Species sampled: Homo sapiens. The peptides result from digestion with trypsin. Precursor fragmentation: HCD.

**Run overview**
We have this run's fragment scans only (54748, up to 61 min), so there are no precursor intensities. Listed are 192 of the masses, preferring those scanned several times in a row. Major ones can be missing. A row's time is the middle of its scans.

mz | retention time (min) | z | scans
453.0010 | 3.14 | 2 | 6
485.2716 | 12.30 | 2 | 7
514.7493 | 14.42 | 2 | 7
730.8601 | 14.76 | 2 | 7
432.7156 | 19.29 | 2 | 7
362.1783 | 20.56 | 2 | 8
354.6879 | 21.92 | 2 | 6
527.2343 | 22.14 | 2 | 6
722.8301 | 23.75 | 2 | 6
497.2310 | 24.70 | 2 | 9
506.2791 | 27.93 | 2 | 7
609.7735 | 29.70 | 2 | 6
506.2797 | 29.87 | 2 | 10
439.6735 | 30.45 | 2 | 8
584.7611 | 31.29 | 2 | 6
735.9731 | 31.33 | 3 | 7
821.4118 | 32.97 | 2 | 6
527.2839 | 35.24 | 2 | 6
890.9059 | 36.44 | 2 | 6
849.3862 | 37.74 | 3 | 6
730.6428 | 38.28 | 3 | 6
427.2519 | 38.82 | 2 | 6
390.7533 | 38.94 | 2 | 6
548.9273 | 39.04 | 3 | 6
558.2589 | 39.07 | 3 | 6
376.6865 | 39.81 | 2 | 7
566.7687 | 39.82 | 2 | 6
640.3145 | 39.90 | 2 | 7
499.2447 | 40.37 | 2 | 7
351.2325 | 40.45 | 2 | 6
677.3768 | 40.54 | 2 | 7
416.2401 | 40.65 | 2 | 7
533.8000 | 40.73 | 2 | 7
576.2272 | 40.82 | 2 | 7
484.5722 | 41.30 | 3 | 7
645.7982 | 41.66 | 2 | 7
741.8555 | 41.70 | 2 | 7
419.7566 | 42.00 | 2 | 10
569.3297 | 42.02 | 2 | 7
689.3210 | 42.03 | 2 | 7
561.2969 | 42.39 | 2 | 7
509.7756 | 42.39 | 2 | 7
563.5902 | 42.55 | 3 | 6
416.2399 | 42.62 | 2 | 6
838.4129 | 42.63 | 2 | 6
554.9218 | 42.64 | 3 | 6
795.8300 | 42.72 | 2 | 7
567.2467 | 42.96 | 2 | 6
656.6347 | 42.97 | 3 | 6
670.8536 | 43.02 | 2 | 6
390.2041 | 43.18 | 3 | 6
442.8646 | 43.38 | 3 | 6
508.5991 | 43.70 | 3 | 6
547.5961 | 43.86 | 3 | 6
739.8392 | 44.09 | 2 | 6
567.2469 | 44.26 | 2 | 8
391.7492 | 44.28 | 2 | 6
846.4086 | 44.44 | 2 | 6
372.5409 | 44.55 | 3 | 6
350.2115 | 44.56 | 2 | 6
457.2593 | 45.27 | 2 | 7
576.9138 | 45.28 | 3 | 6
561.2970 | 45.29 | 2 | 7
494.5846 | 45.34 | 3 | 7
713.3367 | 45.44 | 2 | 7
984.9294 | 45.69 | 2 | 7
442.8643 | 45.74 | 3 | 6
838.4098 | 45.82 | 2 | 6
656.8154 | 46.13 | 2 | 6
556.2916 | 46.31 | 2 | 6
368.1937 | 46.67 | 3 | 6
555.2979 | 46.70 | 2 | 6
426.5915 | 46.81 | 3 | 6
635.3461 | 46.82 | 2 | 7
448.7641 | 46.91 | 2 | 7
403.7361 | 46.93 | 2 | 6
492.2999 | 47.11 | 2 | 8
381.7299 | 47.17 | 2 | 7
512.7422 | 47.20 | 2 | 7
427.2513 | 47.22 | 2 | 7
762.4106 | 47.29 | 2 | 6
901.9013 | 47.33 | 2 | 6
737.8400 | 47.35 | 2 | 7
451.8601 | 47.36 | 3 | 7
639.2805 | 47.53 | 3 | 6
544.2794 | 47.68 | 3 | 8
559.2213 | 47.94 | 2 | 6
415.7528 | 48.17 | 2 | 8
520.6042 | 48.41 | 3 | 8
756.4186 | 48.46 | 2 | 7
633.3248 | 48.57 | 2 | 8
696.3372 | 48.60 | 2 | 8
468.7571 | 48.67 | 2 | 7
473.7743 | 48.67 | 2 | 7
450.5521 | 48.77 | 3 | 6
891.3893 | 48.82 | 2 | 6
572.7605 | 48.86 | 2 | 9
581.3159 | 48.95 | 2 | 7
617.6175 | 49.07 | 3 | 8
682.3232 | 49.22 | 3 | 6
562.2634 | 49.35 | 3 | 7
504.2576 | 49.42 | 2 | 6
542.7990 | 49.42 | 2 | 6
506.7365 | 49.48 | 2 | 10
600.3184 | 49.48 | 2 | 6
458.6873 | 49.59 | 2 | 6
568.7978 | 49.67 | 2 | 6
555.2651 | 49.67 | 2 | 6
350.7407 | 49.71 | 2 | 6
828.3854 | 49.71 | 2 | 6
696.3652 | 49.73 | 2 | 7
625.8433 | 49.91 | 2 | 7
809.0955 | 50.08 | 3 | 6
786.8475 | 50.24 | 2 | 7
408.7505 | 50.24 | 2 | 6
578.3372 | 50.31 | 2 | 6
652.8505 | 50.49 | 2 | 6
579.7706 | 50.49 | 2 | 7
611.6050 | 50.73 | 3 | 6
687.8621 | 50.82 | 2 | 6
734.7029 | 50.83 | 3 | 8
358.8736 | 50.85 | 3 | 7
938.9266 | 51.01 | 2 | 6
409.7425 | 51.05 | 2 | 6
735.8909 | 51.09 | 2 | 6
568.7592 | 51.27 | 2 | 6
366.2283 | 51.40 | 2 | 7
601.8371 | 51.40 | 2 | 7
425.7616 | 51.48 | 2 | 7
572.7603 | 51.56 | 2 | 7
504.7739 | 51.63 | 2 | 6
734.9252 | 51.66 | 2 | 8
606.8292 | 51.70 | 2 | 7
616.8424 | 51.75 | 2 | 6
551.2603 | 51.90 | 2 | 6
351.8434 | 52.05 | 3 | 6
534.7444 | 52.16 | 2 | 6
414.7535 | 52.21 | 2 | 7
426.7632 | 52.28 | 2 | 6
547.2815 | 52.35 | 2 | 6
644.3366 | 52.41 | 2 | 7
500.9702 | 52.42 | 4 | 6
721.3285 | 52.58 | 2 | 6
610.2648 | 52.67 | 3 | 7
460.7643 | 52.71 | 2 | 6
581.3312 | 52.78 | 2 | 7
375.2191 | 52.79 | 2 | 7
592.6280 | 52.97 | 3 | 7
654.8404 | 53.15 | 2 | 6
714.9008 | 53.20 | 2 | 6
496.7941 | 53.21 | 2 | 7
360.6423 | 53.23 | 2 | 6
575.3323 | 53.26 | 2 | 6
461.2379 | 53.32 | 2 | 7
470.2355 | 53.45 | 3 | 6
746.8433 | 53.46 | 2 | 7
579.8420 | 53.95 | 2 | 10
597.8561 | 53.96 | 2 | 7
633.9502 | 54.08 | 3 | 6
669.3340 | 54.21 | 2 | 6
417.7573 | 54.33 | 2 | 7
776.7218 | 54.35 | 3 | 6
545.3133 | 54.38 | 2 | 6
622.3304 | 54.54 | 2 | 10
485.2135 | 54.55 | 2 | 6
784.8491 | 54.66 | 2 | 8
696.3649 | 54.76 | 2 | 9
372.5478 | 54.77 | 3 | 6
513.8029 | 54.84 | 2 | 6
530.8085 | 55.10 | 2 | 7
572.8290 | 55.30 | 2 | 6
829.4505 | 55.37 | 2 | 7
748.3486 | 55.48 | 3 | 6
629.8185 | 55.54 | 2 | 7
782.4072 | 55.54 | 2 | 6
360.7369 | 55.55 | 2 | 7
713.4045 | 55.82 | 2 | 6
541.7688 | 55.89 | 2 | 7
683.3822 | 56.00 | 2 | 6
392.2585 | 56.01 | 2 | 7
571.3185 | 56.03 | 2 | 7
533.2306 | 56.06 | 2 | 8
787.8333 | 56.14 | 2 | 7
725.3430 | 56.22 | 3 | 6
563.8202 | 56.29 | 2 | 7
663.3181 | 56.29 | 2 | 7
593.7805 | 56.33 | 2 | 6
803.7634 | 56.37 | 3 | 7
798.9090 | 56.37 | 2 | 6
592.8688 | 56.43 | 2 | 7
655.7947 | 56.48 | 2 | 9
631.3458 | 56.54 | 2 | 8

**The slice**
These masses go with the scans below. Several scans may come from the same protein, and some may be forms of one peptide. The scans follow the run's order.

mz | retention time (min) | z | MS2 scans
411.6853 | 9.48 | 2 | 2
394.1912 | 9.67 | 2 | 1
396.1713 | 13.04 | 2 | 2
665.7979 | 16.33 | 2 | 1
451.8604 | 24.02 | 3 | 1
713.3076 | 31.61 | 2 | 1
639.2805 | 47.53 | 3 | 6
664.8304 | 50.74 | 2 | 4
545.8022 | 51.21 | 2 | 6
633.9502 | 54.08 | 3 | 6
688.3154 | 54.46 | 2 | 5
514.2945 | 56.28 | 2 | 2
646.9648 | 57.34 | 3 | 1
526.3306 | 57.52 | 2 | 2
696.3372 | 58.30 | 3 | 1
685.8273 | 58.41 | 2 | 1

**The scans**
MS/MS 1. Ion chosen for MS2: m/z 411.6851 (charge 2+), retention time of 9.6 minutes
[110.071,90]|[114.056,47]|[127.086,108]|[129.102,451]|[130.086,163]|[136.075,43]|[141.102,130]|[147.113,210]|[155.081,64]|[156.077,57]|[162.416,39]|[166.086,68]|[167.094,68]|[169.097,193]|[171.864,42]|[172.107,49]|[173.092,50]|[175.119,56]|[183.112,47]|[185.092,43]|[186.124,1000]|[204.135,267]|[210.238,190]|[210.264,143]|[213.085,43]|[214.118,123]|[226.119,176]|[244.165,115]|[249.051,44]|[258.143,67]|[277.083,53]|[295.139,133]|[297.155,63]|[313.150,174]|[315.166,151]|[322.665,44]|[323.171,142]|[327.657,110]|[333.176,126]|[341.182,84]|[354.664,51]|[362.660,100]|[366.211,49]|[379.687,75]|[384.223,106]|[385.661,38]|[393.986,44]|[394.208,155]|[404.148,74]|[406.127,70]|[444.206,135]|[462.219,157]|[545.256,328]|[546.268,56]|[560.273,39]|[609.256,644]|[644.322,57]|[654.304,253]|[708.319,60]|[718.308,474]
Interpretation: NVM[+15.9949]EEGK
Confidence: 90%
Alternatives: none close
Labelled peaks:
| m/z | ion |
|---|---|
| 186.124 | a2+ |
| 609.256 | y5+ |
| 129.102 | y1-H2O+ |
| 545.256 | y5-CH4SO+ |
| 204.135 | y2+ |
| 147.113 | y1+ |
| 130.086 | y1-NH3+ |
| 462.219 | y4+ |
| 315.166 | y3-H2O+ |
| 444.206 | y4-H2O+ |
| 333.176 | y3+ |
| 214.118 | b2+ |
| 379.687 | prec-CH4SO++ |
| 406.127 | int. M[+15.9949]EE |
| 297.155 | b3-CH4SO+ |
| 708.319 | y6+ |
| 644.322 | y6-CH4SO+ |
| 354.664 | y6++ |
| 322.665 | y6-CH4SO++ |

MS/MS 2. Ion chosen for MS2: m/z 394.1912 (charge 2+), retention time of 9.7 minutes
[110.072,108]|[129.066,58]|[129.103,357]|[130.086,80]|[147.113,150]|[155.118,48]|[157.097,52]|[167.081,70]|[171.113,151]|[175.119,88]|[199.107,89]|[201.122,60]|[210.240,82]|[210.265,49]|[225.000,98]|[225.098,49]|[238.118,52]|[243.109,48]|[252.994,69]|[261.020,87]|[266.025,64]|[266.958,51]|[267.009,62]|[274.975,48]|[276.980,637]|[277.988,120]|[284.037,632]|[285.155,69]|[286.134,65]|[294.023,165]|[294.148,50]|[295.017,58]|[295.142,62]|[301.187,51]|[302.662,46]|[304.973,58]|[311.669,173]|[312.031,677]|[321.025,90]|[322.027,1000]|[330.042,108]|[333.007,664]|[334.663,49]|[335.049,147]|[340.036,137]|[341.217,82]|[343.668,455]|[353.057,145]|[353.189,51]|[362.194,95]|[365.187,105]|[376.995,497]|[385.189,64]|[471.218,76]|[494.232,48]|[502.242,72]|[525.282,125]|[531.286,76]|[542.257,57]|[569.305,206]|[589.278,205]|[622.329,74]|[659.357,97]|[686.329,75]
Interpretation: TPSHAM[+15.9949]K
Confidence: 99%
Alternatives: none close
Labelled peaks:
| m/z | ion |
|---|---|
| 343.668 | y6++ |
| 129.103 | y1-H2O+ |
| 589.278 | y5+ |
| 311.669 | y6-CH4SO++ |
| 171.113 | a2+ |
| 147.113 | y1+ |
| 525.282 | y5-CH4SO+ |
| 110.072 | H immonium |
| 365.187 | y3+ |
| 362.194 | prec-CH4SO++ |
| 199.107 | b2+ |
| 130.086 | y1-NH3+ |
| 686.329 | y6+ |
| 622.329 | y6-CH4SO+ |
| 502.242 | y4+ |
| 385.189 | prec-H2O++ |
| 295.142 | y5++ |
| 301.187 | y3-CH4SO+ |
| 294.148 | y2+ |
| 334.663 | y6-H2O++ |
| 243.109 | y4-NH3++ |
| 494.232 | b5+ |

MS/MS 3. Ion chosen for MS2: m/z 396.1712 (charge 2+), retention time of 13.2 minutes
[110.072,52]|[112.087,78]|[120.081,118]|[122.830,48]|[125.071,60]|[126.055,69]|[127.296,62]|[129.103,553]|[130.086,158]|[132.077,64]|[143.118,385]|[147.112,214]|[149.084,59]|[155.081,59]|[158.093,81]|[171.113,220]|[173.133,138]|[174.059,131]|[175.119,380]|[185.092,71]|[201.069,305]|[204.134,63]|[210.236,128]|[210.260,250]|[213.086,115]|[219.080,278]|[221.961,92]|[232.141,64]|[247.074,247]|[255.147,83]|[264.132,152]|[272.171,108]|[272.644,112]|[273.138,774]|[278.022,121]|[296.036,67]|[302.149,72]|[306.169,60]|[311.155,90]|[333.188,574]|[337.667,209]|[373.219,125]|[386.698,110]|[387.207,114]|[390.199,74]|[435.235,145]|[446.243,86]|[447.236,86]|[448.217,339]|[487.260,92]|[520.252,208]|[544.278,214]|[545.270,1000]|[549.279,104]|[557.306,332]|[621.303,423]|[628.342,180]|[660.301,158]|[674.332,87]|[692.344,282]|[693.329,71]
Interpretation: MDPN[+0.9840]TGR
Confidence: 99%
Alternatives: none close
Labelled peaks:
| m/z | ion |
|---|---|
| 545.270 | y5+ |
| 273.138 | y5++ |
| 333.188 | y3+ |
| 175.119 | y1+ |
| 448.217 | y4+ |
| 219.080 | a2+ |
| 247.074 | b2+ |
| 660.301 | y6+ |
| 264.132 | y5-H2O++ |
| 158.093 | y1-NH3+ |
| 112.087 | R-NH3 immonium |
| 232.141 | y2+ |

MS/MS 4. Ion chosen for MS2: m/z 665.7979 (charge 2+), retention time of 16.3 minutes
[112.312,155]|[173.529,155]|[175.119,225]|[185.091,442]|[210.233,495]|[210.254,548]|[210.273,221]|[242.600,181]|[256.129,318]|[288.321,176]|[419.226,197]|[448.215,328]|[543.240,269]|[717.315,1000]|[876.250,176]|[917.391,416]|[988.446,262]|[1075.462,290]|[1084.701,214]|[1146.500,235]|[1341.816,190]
Interpretation: SPASAEAPGDSGER
Confidence: 99%
Alternatives: none close
Labelled peaks:
| m/z | ion |
|---|---|
| 717.315 | y7+ |
| 185.091 | b2+ |
| 917.391 | y9+ |
| 448.215 | y4+ |
| 256.129 | b3+ |
| 1075.462 | y11+ |
| 543.240 | b6+ |
| 1146.500 | y12+ |
| 175.119 | y1+ |

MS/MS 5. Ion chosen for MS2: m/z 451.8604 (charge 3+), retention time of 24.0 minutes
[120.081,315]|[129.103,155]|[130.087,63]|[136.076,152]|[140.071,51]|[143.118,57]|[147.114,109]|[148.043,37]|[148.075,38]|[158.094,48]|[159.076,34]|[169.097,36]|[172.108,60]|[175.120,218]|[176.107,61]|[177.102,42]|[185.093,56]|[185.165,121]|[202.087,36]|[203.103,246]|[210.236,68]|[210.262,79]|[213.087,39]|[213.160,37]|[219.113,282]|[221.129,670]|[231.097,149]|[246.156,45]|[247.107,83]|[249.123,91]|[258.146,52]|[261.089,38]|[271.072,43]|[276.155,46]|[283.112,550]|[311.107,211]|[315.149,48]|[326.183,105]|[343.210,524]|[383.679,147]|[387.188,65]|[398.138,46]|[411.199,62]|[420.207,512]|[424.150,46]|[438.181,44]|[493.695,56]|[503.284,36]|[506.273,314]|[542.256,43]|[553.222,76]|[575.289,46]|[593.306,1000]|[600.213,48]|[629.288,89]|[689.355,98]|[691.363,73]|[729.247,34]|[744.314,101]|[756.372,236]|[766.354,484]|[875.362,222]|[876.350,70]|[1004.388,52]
Interpretation: TFTEMDSHEEK
Confidence: 99%
Alternatives: none close
Labelled peaks:
| m/z | ion |
|---|---|
| 221.129 | a2+ |
| 120.081 | F immonium |
| 203.103 | y3++ |
| 875.362 | y7+ |
| 129.103 | y1-H2O+ |
| 147.114 | y1+ |
| 744.314 | y6+ |
| 249.123 | b2+ |
| 629.288 | y5+ |
| 553.222 | y9++ |
| 387.188 | y3-H2O+ |
| 130.087 | y1-NH3+ |
| 493.695 | y8-H2O++ |
| 258.146 | y2-H2O+ |
| 1004.388 | y8+ |
| 315.149 | y5++ |
| 276.155 | y2+ |
| 438.181 | y7++ |
| 542.256 | y4+ |
Probable second peptide in the scan: M[+15.9949]YSYPAR, 2+, precursor 452.21. Ions: y1+ 175.120, y2+ 246.156, b2+ 311.107, y3+ 343.210, b3+ 398.138, y4+ 506.273, y5+ 593.306

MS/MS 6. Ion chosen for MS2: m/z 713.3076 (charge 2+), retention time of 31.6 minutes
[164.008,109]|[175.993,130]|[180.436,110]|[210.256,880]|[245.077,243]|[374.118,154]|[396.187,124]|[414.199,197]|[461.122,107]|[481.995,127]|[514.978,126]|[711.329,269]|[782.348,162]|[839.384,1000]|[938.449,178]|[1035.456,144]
Interpretation: DEENVGAMNQYR
Confidence: 99%
Alternatives: none close
Labelled peaks:
| m/z | ion |
|---|---|
| 839.384 | y7+ |
| 711.329 | y5+ |
| 245.077 | b2+ |
| 938.449 | y8+ |
| 374.118 | b3+ |
| 1035.456 | y9-NH3+ |

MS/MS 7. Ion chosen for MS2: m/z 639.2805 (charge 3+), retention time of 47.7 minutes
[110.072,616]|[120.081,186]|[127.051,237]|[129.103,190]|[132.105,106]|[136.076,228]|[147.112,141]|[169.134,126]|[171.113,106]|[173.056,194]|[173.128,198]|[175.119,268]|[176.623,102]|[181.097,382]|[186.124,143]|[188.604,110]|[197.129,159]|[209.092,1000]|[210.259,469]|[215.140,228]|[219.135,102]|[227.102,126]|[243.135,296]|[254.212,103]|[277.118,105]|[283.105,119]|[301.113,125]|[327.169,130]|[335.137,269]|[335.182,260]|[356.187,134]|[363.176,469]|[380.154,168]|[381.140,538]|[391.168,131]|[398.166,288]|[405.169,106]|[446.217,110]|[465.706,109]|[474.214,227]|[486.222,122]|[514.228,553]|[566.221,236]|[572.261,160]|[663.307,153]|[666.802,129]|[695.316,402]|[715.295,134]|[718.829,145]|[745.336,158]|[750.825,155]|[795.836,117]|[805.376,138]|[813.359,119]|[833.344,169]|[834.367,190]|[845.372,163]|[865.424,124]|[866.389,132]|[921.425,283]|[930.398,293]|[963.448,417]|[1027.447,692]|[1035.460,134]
Interpretation: EPGDQGPAHPPGADM[+15.9949]SHSL
Confidence: 90%
Alternatives: none close
Labelled peaks:
| m/z | ion |
|---|---|
| 209.092 | b2-H2O+ |
| 1027.447 | y10+ |
| 110.072 | H immonium |
| 514.228 | y10++ |
| 381.140 | b4-H2O+ |
| 363.176 | int. GPAH |
| 963.448 | y10-CH4SO+ |
| 695.316 | y14++ |
| 930.398 | y9+ |
| 398.166 | int. PGDQ |
| 566.221 | b6-H2O+ |
| 833.344 | y8+ |
| 845.372 | y17++ |
| 750.825 | y15-NH3++ |
| 356.187 | y3+ |
| 666.802 | y13++ |
| 227.102 | b2+ |
| 301.113 | int. GDQ |
| 465.706 | y9++ |
| 219.135 | y2+ |

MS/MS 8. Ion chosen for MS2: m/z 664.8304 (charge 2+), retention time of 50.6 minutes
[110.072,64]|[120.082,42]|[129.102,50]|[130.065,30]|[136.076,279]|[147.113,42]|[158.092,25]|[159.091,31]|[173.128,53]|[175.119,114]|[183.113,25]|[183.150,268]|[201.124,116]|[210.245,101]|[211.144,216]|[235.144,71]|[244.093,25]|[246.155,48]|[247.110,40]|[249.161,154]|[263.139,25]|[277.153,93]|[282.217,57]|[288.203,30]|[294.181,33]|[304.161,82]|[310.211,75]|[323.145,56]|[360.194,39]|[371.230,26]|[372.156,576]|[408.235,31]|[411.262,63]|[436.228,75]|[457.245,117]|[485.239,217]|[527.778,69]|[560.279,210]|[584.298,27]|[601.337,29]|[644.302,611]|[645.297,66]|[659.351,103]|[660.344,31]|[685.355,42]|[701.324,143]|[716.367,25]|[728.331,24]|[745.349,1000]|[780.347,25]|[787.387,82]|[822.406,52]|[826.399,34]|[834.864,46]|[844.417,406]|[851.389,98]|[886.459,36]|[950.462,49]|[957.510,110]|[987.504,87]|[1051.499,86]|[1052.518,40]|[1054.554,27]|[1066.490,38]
Interpretation: [-17.0265]-QYPLVTPNEER
Confidence: 99%
Alternatives: none close
Labelled peaks:
| m/z | ion |
|---|---|
| 745.349 | y6+ |
| 644.302 | y5+ |
| 372.156 | b3+ |
| 844.417 | y7+ |
| 136.076 | Y immonium |
| 183.150 | int. PL-CO |
| 485.239 | b4+ |
| 211.144 | int. PL |
| 457.245 | a4+ |
| 201.124 | int. VT |
| 175.119 | y1+ |
| 957.510 | y8+ |
| 304.161 | y2+ |
| 310.211 | int. PLV |
| 527.778 | y9++ |
| 411.262 | int. PLVT |
| 173.128 | int. VT-CO |
| 685.355 | b6+ |
| 247.110 | a2+ |
| 826.399 | y7-H2O+ |
| 1054.554 | y9+ |
| 244.093 | int. NE |
| 183.113 | int. VT-H2O |
| 158.092 | y1-NH3+ |

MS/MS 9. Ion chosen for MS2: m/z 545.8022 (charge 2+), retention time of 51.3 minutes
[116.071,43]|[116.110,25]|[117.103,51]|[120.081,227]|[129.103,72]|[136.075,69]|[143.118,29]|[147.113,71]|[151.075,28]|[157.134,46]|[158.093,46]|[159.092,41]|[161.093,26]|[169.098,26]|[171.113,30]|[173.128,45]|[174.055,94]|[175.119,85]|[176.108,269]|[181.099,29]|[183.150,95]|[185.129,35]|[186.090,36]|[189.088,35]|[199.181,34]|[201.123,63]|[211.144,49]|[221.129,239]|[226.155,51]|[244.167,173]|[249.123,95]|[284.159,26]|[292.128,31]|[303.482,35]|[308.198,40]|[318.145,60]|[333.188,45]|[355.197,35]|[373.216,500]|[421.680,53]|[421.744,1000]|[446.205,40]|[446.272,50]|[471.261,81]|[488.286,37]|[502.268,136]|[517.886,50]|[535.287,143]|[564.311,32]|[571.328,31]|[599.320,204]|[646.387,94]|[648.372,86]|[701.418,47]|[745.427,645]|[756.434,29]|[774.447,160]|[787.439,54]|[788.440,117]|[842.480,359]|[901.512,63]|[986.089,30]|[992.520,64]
Interpretation: FTPPIYQPK
Confidence: 99%
Alternatives: none close
Labelled peaks:
| m/z | ion |
|---|---|
| 421.744 | y7++ |
| 745.427 | y6+ |
| 373.216 | y6++ |
| 842.480 | y7+ |
| 221.129 | a2+ |
| 120.081 | F immonium |
| 599.320 | int. PPIYQ |
| 244.167 | y2+ |
| 535.287 | y4+ |
| 502.268 | int. PIYQ |
| 183.150 | int. PI-CO |
| 249.123 | b2+ |
| 648.372 | y5+ |
| 471.261 | int. PPIY |
| 129.103 | y1-H2O+ |
| 147.113 | y1+ |
| 136.075 | Y immonium |
| 226.155 | y2-H2O+ |
| 211.144 | int. PI |
| 308.198 | int. PPI |
| 355.197 | y3-NH3+ |
| 292.128 | int. YQ |

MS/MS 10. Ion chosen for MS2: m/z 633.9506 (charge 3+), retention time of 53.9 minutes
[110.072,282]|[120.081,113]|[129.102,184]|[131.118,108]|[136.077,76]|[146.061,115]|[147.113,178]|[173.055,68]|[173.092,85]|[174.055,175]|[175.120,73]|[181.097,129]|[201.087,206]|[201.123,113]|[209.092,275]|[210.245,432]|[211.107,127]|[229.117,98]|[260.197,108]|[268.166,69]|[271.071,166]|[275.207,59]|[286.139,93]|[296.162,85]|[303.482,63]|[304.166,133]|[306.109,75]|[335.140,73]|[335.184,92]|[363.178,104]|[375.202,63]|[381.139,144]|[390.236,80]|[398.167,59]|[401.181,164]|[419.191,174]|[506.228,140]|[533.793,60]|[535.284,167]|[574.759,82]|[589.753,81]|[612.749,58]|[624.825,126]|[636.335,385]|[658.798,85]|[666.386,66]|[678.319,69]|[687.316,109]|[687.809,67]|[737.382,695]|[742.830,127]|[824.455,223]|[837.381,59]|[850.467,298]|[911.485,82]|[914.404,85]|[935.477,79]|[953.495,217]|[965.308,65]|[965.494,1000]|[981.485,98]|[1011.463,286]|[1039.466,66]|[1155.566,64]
Compared with scan 7, this peptide measures about 15.99 Da lighter. Shifted by that mass, divided by the ion's charge: that scan's y9+ to 914.404, y10+ to 1011.463, y10++ to 506.228, y13++ to 658.798, y14++ to 687.316.
Interpretation: EPGDQGPAHPPGADMSHSL
Confidence: 90%
Alternatives: none close
Labelled peaks:
| m/z | ion |
|---|---|
| 1011.463 | y10+ |
| 110.072 | H immonium |
| 209.092 | b2-H2O+ |
| 381.139 | b4-H2O+ |
| 506.228 | y10++ |
| 742.830 | y15-NH3++ |
| 201.123 | y2-H2O+ |
| 687.316 | y14++ |
| 914.404 | y9+ |
| 658.798 | y13++ |
| 574.759 | y11++ |
| 678.319 | y14-H2O++ |
| 837.381 | y17++ |

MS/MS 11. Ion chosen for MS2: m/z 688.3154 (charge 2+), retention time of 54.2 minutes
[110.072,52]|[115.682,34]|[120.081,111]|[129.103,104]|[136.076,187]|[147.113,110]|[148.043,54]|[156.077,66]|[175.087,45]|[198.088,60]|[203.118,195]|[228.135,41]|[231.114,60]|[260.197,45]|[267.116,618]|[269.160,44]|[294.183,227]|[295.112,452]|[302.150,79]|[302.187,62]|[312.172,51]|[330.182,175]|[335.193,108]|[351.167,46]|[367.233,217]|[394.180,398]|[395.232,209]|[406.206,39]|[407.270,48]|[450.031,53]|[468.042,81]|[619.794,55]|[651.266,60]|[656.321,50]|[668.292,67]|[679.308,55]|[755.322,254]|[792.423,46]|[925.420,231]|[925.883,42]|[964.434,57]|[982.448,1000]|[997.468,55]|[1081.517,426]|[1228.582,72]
Interpretation: M[+15.9949]FVGGLSW[+31.9898]DTSK
Confidence: 85%
Alternatives: anything else, 15%
Labelled peaks:
| m/z | ion |
|---|---|
| 982.448 | y9+ |
| 267.116 | a2+ |
| 295.112 | b2+ |
| 1081.517 | y10+ |
| 394.180 | b3+ |
| 755.322 | y6+ |
| 925.420 | y8+ |
| 330.182 | b3-CH4SO+ |
| 120.081 | F immonium |
| 147.113 | y1+ |
| 335.193 | y3+ |
| 129.103 | y1-H2O+ |
| 1228.582 | y11+ |
| 668.292 | y5+ |
| 231.114 | b2-CH4SO+ |
| 651.266 | y5-NH3+ |
| 964.434 | y9-H2O+ |
| 679.308 | prec-H2O++ |
| 228.135 | int. GGL |

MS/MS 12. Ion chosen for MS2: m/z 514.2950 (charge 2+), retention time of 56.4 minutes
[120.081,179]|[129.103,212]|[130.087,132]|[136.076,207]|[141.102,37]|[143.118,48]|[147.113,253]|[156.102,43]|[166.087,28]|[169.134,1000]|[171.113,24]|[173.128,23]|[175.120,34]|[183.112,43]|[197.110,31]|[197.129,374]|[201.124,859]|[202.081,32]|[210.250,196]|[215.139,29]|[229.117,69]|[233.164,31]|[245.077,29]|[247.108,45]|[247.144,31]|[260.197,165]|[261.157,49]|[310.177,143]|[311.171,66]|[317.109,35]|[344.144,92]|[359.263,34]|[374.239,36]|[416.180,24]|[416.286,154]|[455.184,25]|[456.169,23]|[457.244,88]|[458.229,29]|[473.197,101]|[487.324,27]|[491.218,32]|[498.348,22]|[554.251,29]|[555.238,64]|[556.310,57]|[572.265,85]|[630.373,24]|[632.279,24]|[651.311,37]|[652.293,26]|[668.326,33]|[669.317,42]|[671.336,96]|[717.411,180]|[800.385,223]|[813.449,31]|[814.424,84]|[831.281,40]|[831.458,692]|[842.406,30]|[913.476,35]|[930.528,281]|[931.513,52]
Interpretation: PVNSDVGVLK
Confidence: 99%
Alternatives: none close
Labelled peaks:
| m/z | ion |
|---|---|
| 169.134 | a2+ |
| 831.458 | y8+ |
| 197.129 | b2+ |
| 930.528 | y9+ |
| 147.113 | y1+ |
| 129.103 | y1-H2O+ |
| 717.411 | y7+ |
| 260.197 | y2+ |
| 416.286 | y4+ |
| 130.087 | y1-NH3+ |
| 814.424 | y8-NH3+ |
| 311.171 | b3+ |
| 669.317 | b7+ |
| 651.311 | b7-H2O+ |
| 317.109 | int. NSD |
| 359.263 | y3+ |
| 202.081 | int. NS |
| 813.449 | y8-H2O+ |
| 652.293 | b7-NH3+ |
| 416.180 | int. VNSD |
| 630.373 | y6+ |

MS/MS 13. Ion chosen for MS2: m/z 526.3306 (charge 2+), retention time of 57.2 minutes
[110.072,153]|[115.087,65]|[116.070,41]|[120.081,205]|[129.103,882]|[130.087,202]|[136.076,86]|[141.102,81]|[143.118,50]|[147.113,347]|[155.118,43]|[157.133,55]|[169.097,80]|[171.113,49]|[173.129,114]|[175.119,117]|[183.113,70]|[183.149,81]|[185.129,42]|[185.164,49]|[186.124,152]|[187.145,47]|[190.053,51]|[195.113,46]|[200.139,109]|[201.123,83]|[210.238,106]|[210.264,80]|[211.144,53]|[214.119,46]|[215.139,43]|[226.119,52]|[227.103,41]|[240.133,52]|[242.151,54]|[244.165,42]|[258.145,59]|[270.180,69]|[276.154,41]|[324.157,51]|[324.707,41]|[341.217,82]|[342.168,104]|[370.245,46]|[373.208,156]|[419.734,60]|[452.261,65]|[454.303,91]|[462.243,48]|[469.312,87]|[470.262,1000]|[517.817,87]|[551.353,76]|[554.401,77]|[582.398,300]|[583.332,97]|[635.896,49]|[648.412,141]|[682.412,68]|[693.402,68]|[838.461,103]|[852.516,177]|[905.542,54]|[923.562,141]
Interpretation: KAGLVIPPEK
Confidence: 99%
Alternatives: none close
Labelled peaks:
| m/z | ion |
|---|---|
| 470.262 | y4+ |
| 129.103 | y1-H2O+ |
| 147.113 | y1+ |
| 582.398 | b6+ |
| 130.087 | y1-NH3+ |
| 852.516 | y8+ |
| 373.208 | y3+ |
| 923.562 | y9+ |
| 200.139 | b2+ |
| 517.817 | prec-NH3++ |
| 469.312 | b5+ |
| 341.217 | int. AGLV |
| 183.149 | int. IP-CO |
| 554.401 | a6+ |
| 183.113 | b2-NH3+ |
| 270.180 | int. GLV |
| 682.412 | y6+ |
| 258.145 | y2-H2O+ |
| 242.151 | int. AGL |
| 905.542 | b9+ |
| 211.144 | int. IP |
| 240.133 | b3-NH3+ |
| 324.157 | int. PPE |
| 143.118 | int. GL-CO |
| 171.113 | int. GL |
| 195.113 | int. PP |
| 370.245 | b4+ |
| 276.154 | y2+ |
| 227.103 | int. PE |

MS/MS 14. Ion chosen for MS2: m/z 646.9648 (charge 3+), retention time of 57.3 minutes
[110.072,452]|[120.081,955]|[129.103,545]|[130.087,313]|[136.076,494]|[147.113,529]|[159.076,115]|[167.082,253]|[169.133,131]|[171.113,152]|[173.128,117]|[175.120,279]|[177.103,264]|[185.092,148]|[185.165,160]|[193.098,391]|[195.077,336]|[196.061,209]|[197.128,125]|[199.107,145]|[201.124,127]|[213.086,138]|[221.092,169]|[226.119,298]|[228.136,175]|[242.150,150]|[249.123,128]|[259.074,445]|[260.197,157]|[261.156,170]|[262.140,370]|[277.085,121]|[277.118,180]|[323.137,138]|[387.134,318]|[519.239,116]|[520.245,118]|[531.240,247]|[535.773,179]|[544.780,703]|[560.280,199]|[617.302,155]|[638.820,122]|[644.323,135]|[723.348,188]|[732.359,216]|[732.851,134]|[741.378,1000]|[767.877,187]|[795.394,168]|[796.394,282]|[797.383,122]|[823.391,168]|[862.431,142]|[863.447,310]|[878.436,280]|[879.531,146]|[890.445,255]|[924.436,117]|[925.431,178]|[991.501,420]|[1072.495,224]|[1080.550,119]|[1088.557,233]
Interpretation: EM[+15.9949]QADDELLHPLGPDDK
Confidence: 99%
Alternatives: none close
Labelled peaks:
| m/z | ion |
|---|---|
| 741.378 | y7+ |
| 129.103 | y1-H2O+ |
| 147.113 | y1+ |
| 110.072 | H immonium |
| 259.074 | b2-H2O+ |
| 262.140 | y2+ |
| 387.134 | b3-H2O+ |
| 130.087 | y1-NH3+ |
| 878.436 | y8+ |
| 531.240 | y5+ |
| 732.359 | y13++ |
| 723.348 | y13-H2O++ |
| 767.877 | y14++ |
| 823.391 | y15-NH3++ |
| 213.086 | b2-CH4SO+ |
| 644.323 | y6+ |
| 277.085 | b2+ |

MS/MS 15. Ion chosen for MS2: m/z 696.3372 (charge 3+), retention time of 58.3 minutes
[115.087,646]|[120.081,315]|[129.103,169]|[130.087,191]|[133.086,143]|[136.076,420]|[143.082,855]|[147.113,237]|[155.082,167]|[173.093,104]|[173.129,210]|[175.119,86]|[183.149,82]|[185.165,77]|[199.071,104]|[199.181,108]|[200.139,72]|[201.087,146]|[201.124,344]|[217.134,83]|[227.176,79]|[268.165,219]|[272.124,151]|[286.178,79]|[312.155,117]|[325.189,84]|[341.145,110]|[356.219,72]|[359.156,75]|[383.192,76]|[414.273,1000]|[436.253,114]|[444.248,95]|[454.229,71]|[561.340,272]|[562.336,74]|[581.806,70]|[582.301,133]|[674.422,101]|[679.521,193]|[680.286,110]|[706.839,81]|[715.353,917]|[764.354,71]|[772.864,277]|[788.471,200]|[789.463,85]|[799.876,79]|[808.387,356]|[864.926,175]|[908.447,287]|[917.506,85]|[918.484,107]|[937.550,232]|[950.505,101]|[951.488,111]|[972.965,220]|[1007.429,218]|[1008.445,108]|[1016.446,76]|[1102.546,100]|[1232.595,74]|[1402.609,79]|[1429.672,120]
Interpretation: AAESLADPTEYENLFPGLK plus a sodium ion in place of a proton (+21.982 Da), site not determined
Confidence: 90%
Alternatives: none close
Labelled peaks:
| m/z | ion |
|---|---|
| 414.273 | y4+ |
| 715.353 | y12++ |
| 143.082 | b2+ |
| 115.087 | a2+ |
| 136.076 | Y immonium |
| 808.387 | y14++ |
| 201.124 | int. SL |
| 120.081 | F immonium |
| 908.447 | y16++ |
| 772.864 | y13++ |
| 561.340 | y5+ |
| 147.113 | y1+ |
| 972.965 | y17++ |
| 268.165 | int. PGL |
| 1007.429 | b10+ |
| 173.129 | int. SL-CO |
| 788.471 | y7+ |
| 130.087 | y1-NH3+ |
| 864.926 | y15++ |
| 129.103 | y1-H2O+ |
| 155.082 | int. PG |
| 272.124 | b3+ |
| 201.087 | int. AE |
| 341.145 | b4-H2O+ |
| 173.093 | int. AE-CO |
| 674.422 | y6+ |
| 917.506 | y8+ |
| 706.839 | y12-NH3++ |
| 799.876 | y14-NH3++ |
| 359.156 | b4+ |
| 454.229 | b5-H2O+ |
| 764.354 | y13-NH3++ |

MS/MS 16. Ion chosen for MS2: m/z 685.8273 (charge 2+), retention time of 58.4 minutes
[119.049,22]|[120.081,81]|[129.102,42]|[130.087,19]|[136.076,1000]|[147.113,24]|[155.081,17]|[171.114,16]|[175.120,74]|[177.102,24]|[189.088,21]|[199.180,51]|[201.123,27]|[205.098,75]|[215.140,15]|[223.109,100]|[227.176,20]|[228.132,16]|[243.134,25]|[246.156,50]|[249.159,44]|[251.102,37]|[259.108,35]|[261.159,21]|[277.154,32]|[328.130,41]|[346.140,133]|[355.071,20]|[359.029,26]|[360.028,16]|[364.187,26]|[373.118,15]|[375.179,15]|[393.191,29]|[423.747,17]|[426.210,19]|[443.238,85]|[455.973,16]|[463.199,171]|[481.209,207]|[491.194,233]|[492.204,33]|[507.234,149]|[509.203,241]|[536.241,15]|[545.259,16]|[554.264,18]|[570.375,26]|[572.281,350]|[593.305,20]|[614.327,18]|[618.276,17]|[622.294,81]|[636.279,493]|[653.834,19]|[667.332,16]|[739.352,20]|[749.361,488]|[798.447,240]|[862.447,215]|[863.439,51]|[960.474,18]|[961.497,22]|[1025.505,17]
Interpretation: [-17.0265]-QFSYLIENM[+15.9949]AR
Confidence: 99%
Alternatives: none close
Labelled peaks:
| m/z | ion |
|---|---|
| 136.076 | Y immonium |
| 636.279 | y5+ |
| 749.361 | y6+ |
| 572.281 | y5-CH4SO+ |
| 509.203 | b4+ |
| 798.447 | y7-CH4SO+ |
| 491.194 | b4-H2O+ |
| 862.447 | y7+ |
| 481.209 | a4+ |
| 507.234 | y4+ |
| 346.140 | b3+ |
| 223.109 | int. SY-CO |
| 443.238 | y4-CH4SO+ |
| 622.294 | b5+ |
| 120.081 | F immonium |
| 175.120 | y1+ |
| 199.180 | int. LI-CO |
| 246.156 | y2+ |
| 249.159 | int. YL-CO |
| 328.130 | b3-H2O+ |
| 251.102 | int. SY |
| 259.108 | b2+ |
| 277.154 | int. YL |
| 393.191 | y3+ |
| 364.187 | int. SYL |
| 243.134 | int. IE |
| 227.176 | int. LI |
| 1025.505 | y8+ |
| 215.140 | int. IE-CO |
| 375.179 | y6++ |

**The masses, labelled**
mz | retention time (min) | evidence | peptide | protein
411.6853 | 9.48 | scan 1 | NVM[+15.9949]EEGK | COPB2
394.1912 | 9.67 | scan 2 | TPSHAM[+15.9949]K | SNRPB2
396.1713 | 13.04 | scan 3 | MDPN[+0.9840]TGR | HNRNPAB
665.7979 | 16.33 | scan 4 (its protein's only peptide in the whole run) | SPASAEAPGDSGER | ZNF511 (rests on one peptide)
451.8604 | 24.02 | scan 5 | TFTEMDSHEEK | ARCN1
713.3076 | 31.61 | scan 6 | DEENVGAMNQYR | RIOK2
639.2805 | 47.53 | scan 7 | EPGDQGPAHPPGADM[+15.9949]SHSL | MRPS2
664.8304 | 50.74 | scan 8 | [-17.0265]-QYPLVTPNEER | COPB2
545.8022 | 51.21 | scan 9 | FTPPIYQPK | MRPL45
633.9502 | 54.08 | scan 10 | EPGDQGPAHPPGADMSHSL | MRPS2
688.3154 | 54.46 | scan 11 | M[+15.9949]FVGGLSW[+31.9898]DTSK | HNRNPAB
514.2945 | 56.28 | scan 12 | PVNSDVGVLK | ARCN1
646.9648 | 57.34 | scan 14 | EM[+15.9949]QADDELLHPLGPDDK | RIOK2
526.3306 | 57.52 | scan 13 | KAGLVIPPEK | MRPL45
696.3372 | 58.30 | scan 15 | AAESLADPTEYENLFPGLK, carrying a sodium ion in place of a proton (+21.982 Da) at an undetermined site | COPB2
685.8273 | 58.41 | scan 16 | [-17.0265]-QFSYLIENM[+15.9949]AR | MRPS2

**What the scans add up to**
- Scans 1, 8 and 15: 3 peptides of Coatomer subunit beta' (COPB2, P35606). These scans cover residues 784-802 and 823-840 of its 906 residues.
- Scans 3 and 11: 2 peptides of Heterogeneous nuclear ribonucleoprotein A/B (HNRNPAB, Q99729). These scans cover residues 71-82 and 102-108 of its 332 residues.
- Scans 5 and 12: 2 peptides of Coatomer subunit delta (ARCN1, P48444). These scans cover residues 132-142 and 354-363 of its 511 residues.
- Scans 6 and 14: 2 peptides of Serine/threonine-protein kinase RIO2 (RIOK2, Q9BVS4). These scans cover residues 308-324 and 467-478 of its 552 residues.
- Scans 7, 10 and 16: 2 peptides of Small ribosomal subunit protein uS2m (MRPS2, Q9Y399). These scans cover residues 150-160 and 278-296 of its 296 residues.
- Scans 9 and 13: 2 peptides of Large ribosomal subunit protein mL45 (MRPL45, Q9BRJ2). These scans cover residues 41-49 and 62-71 of its 306 residues.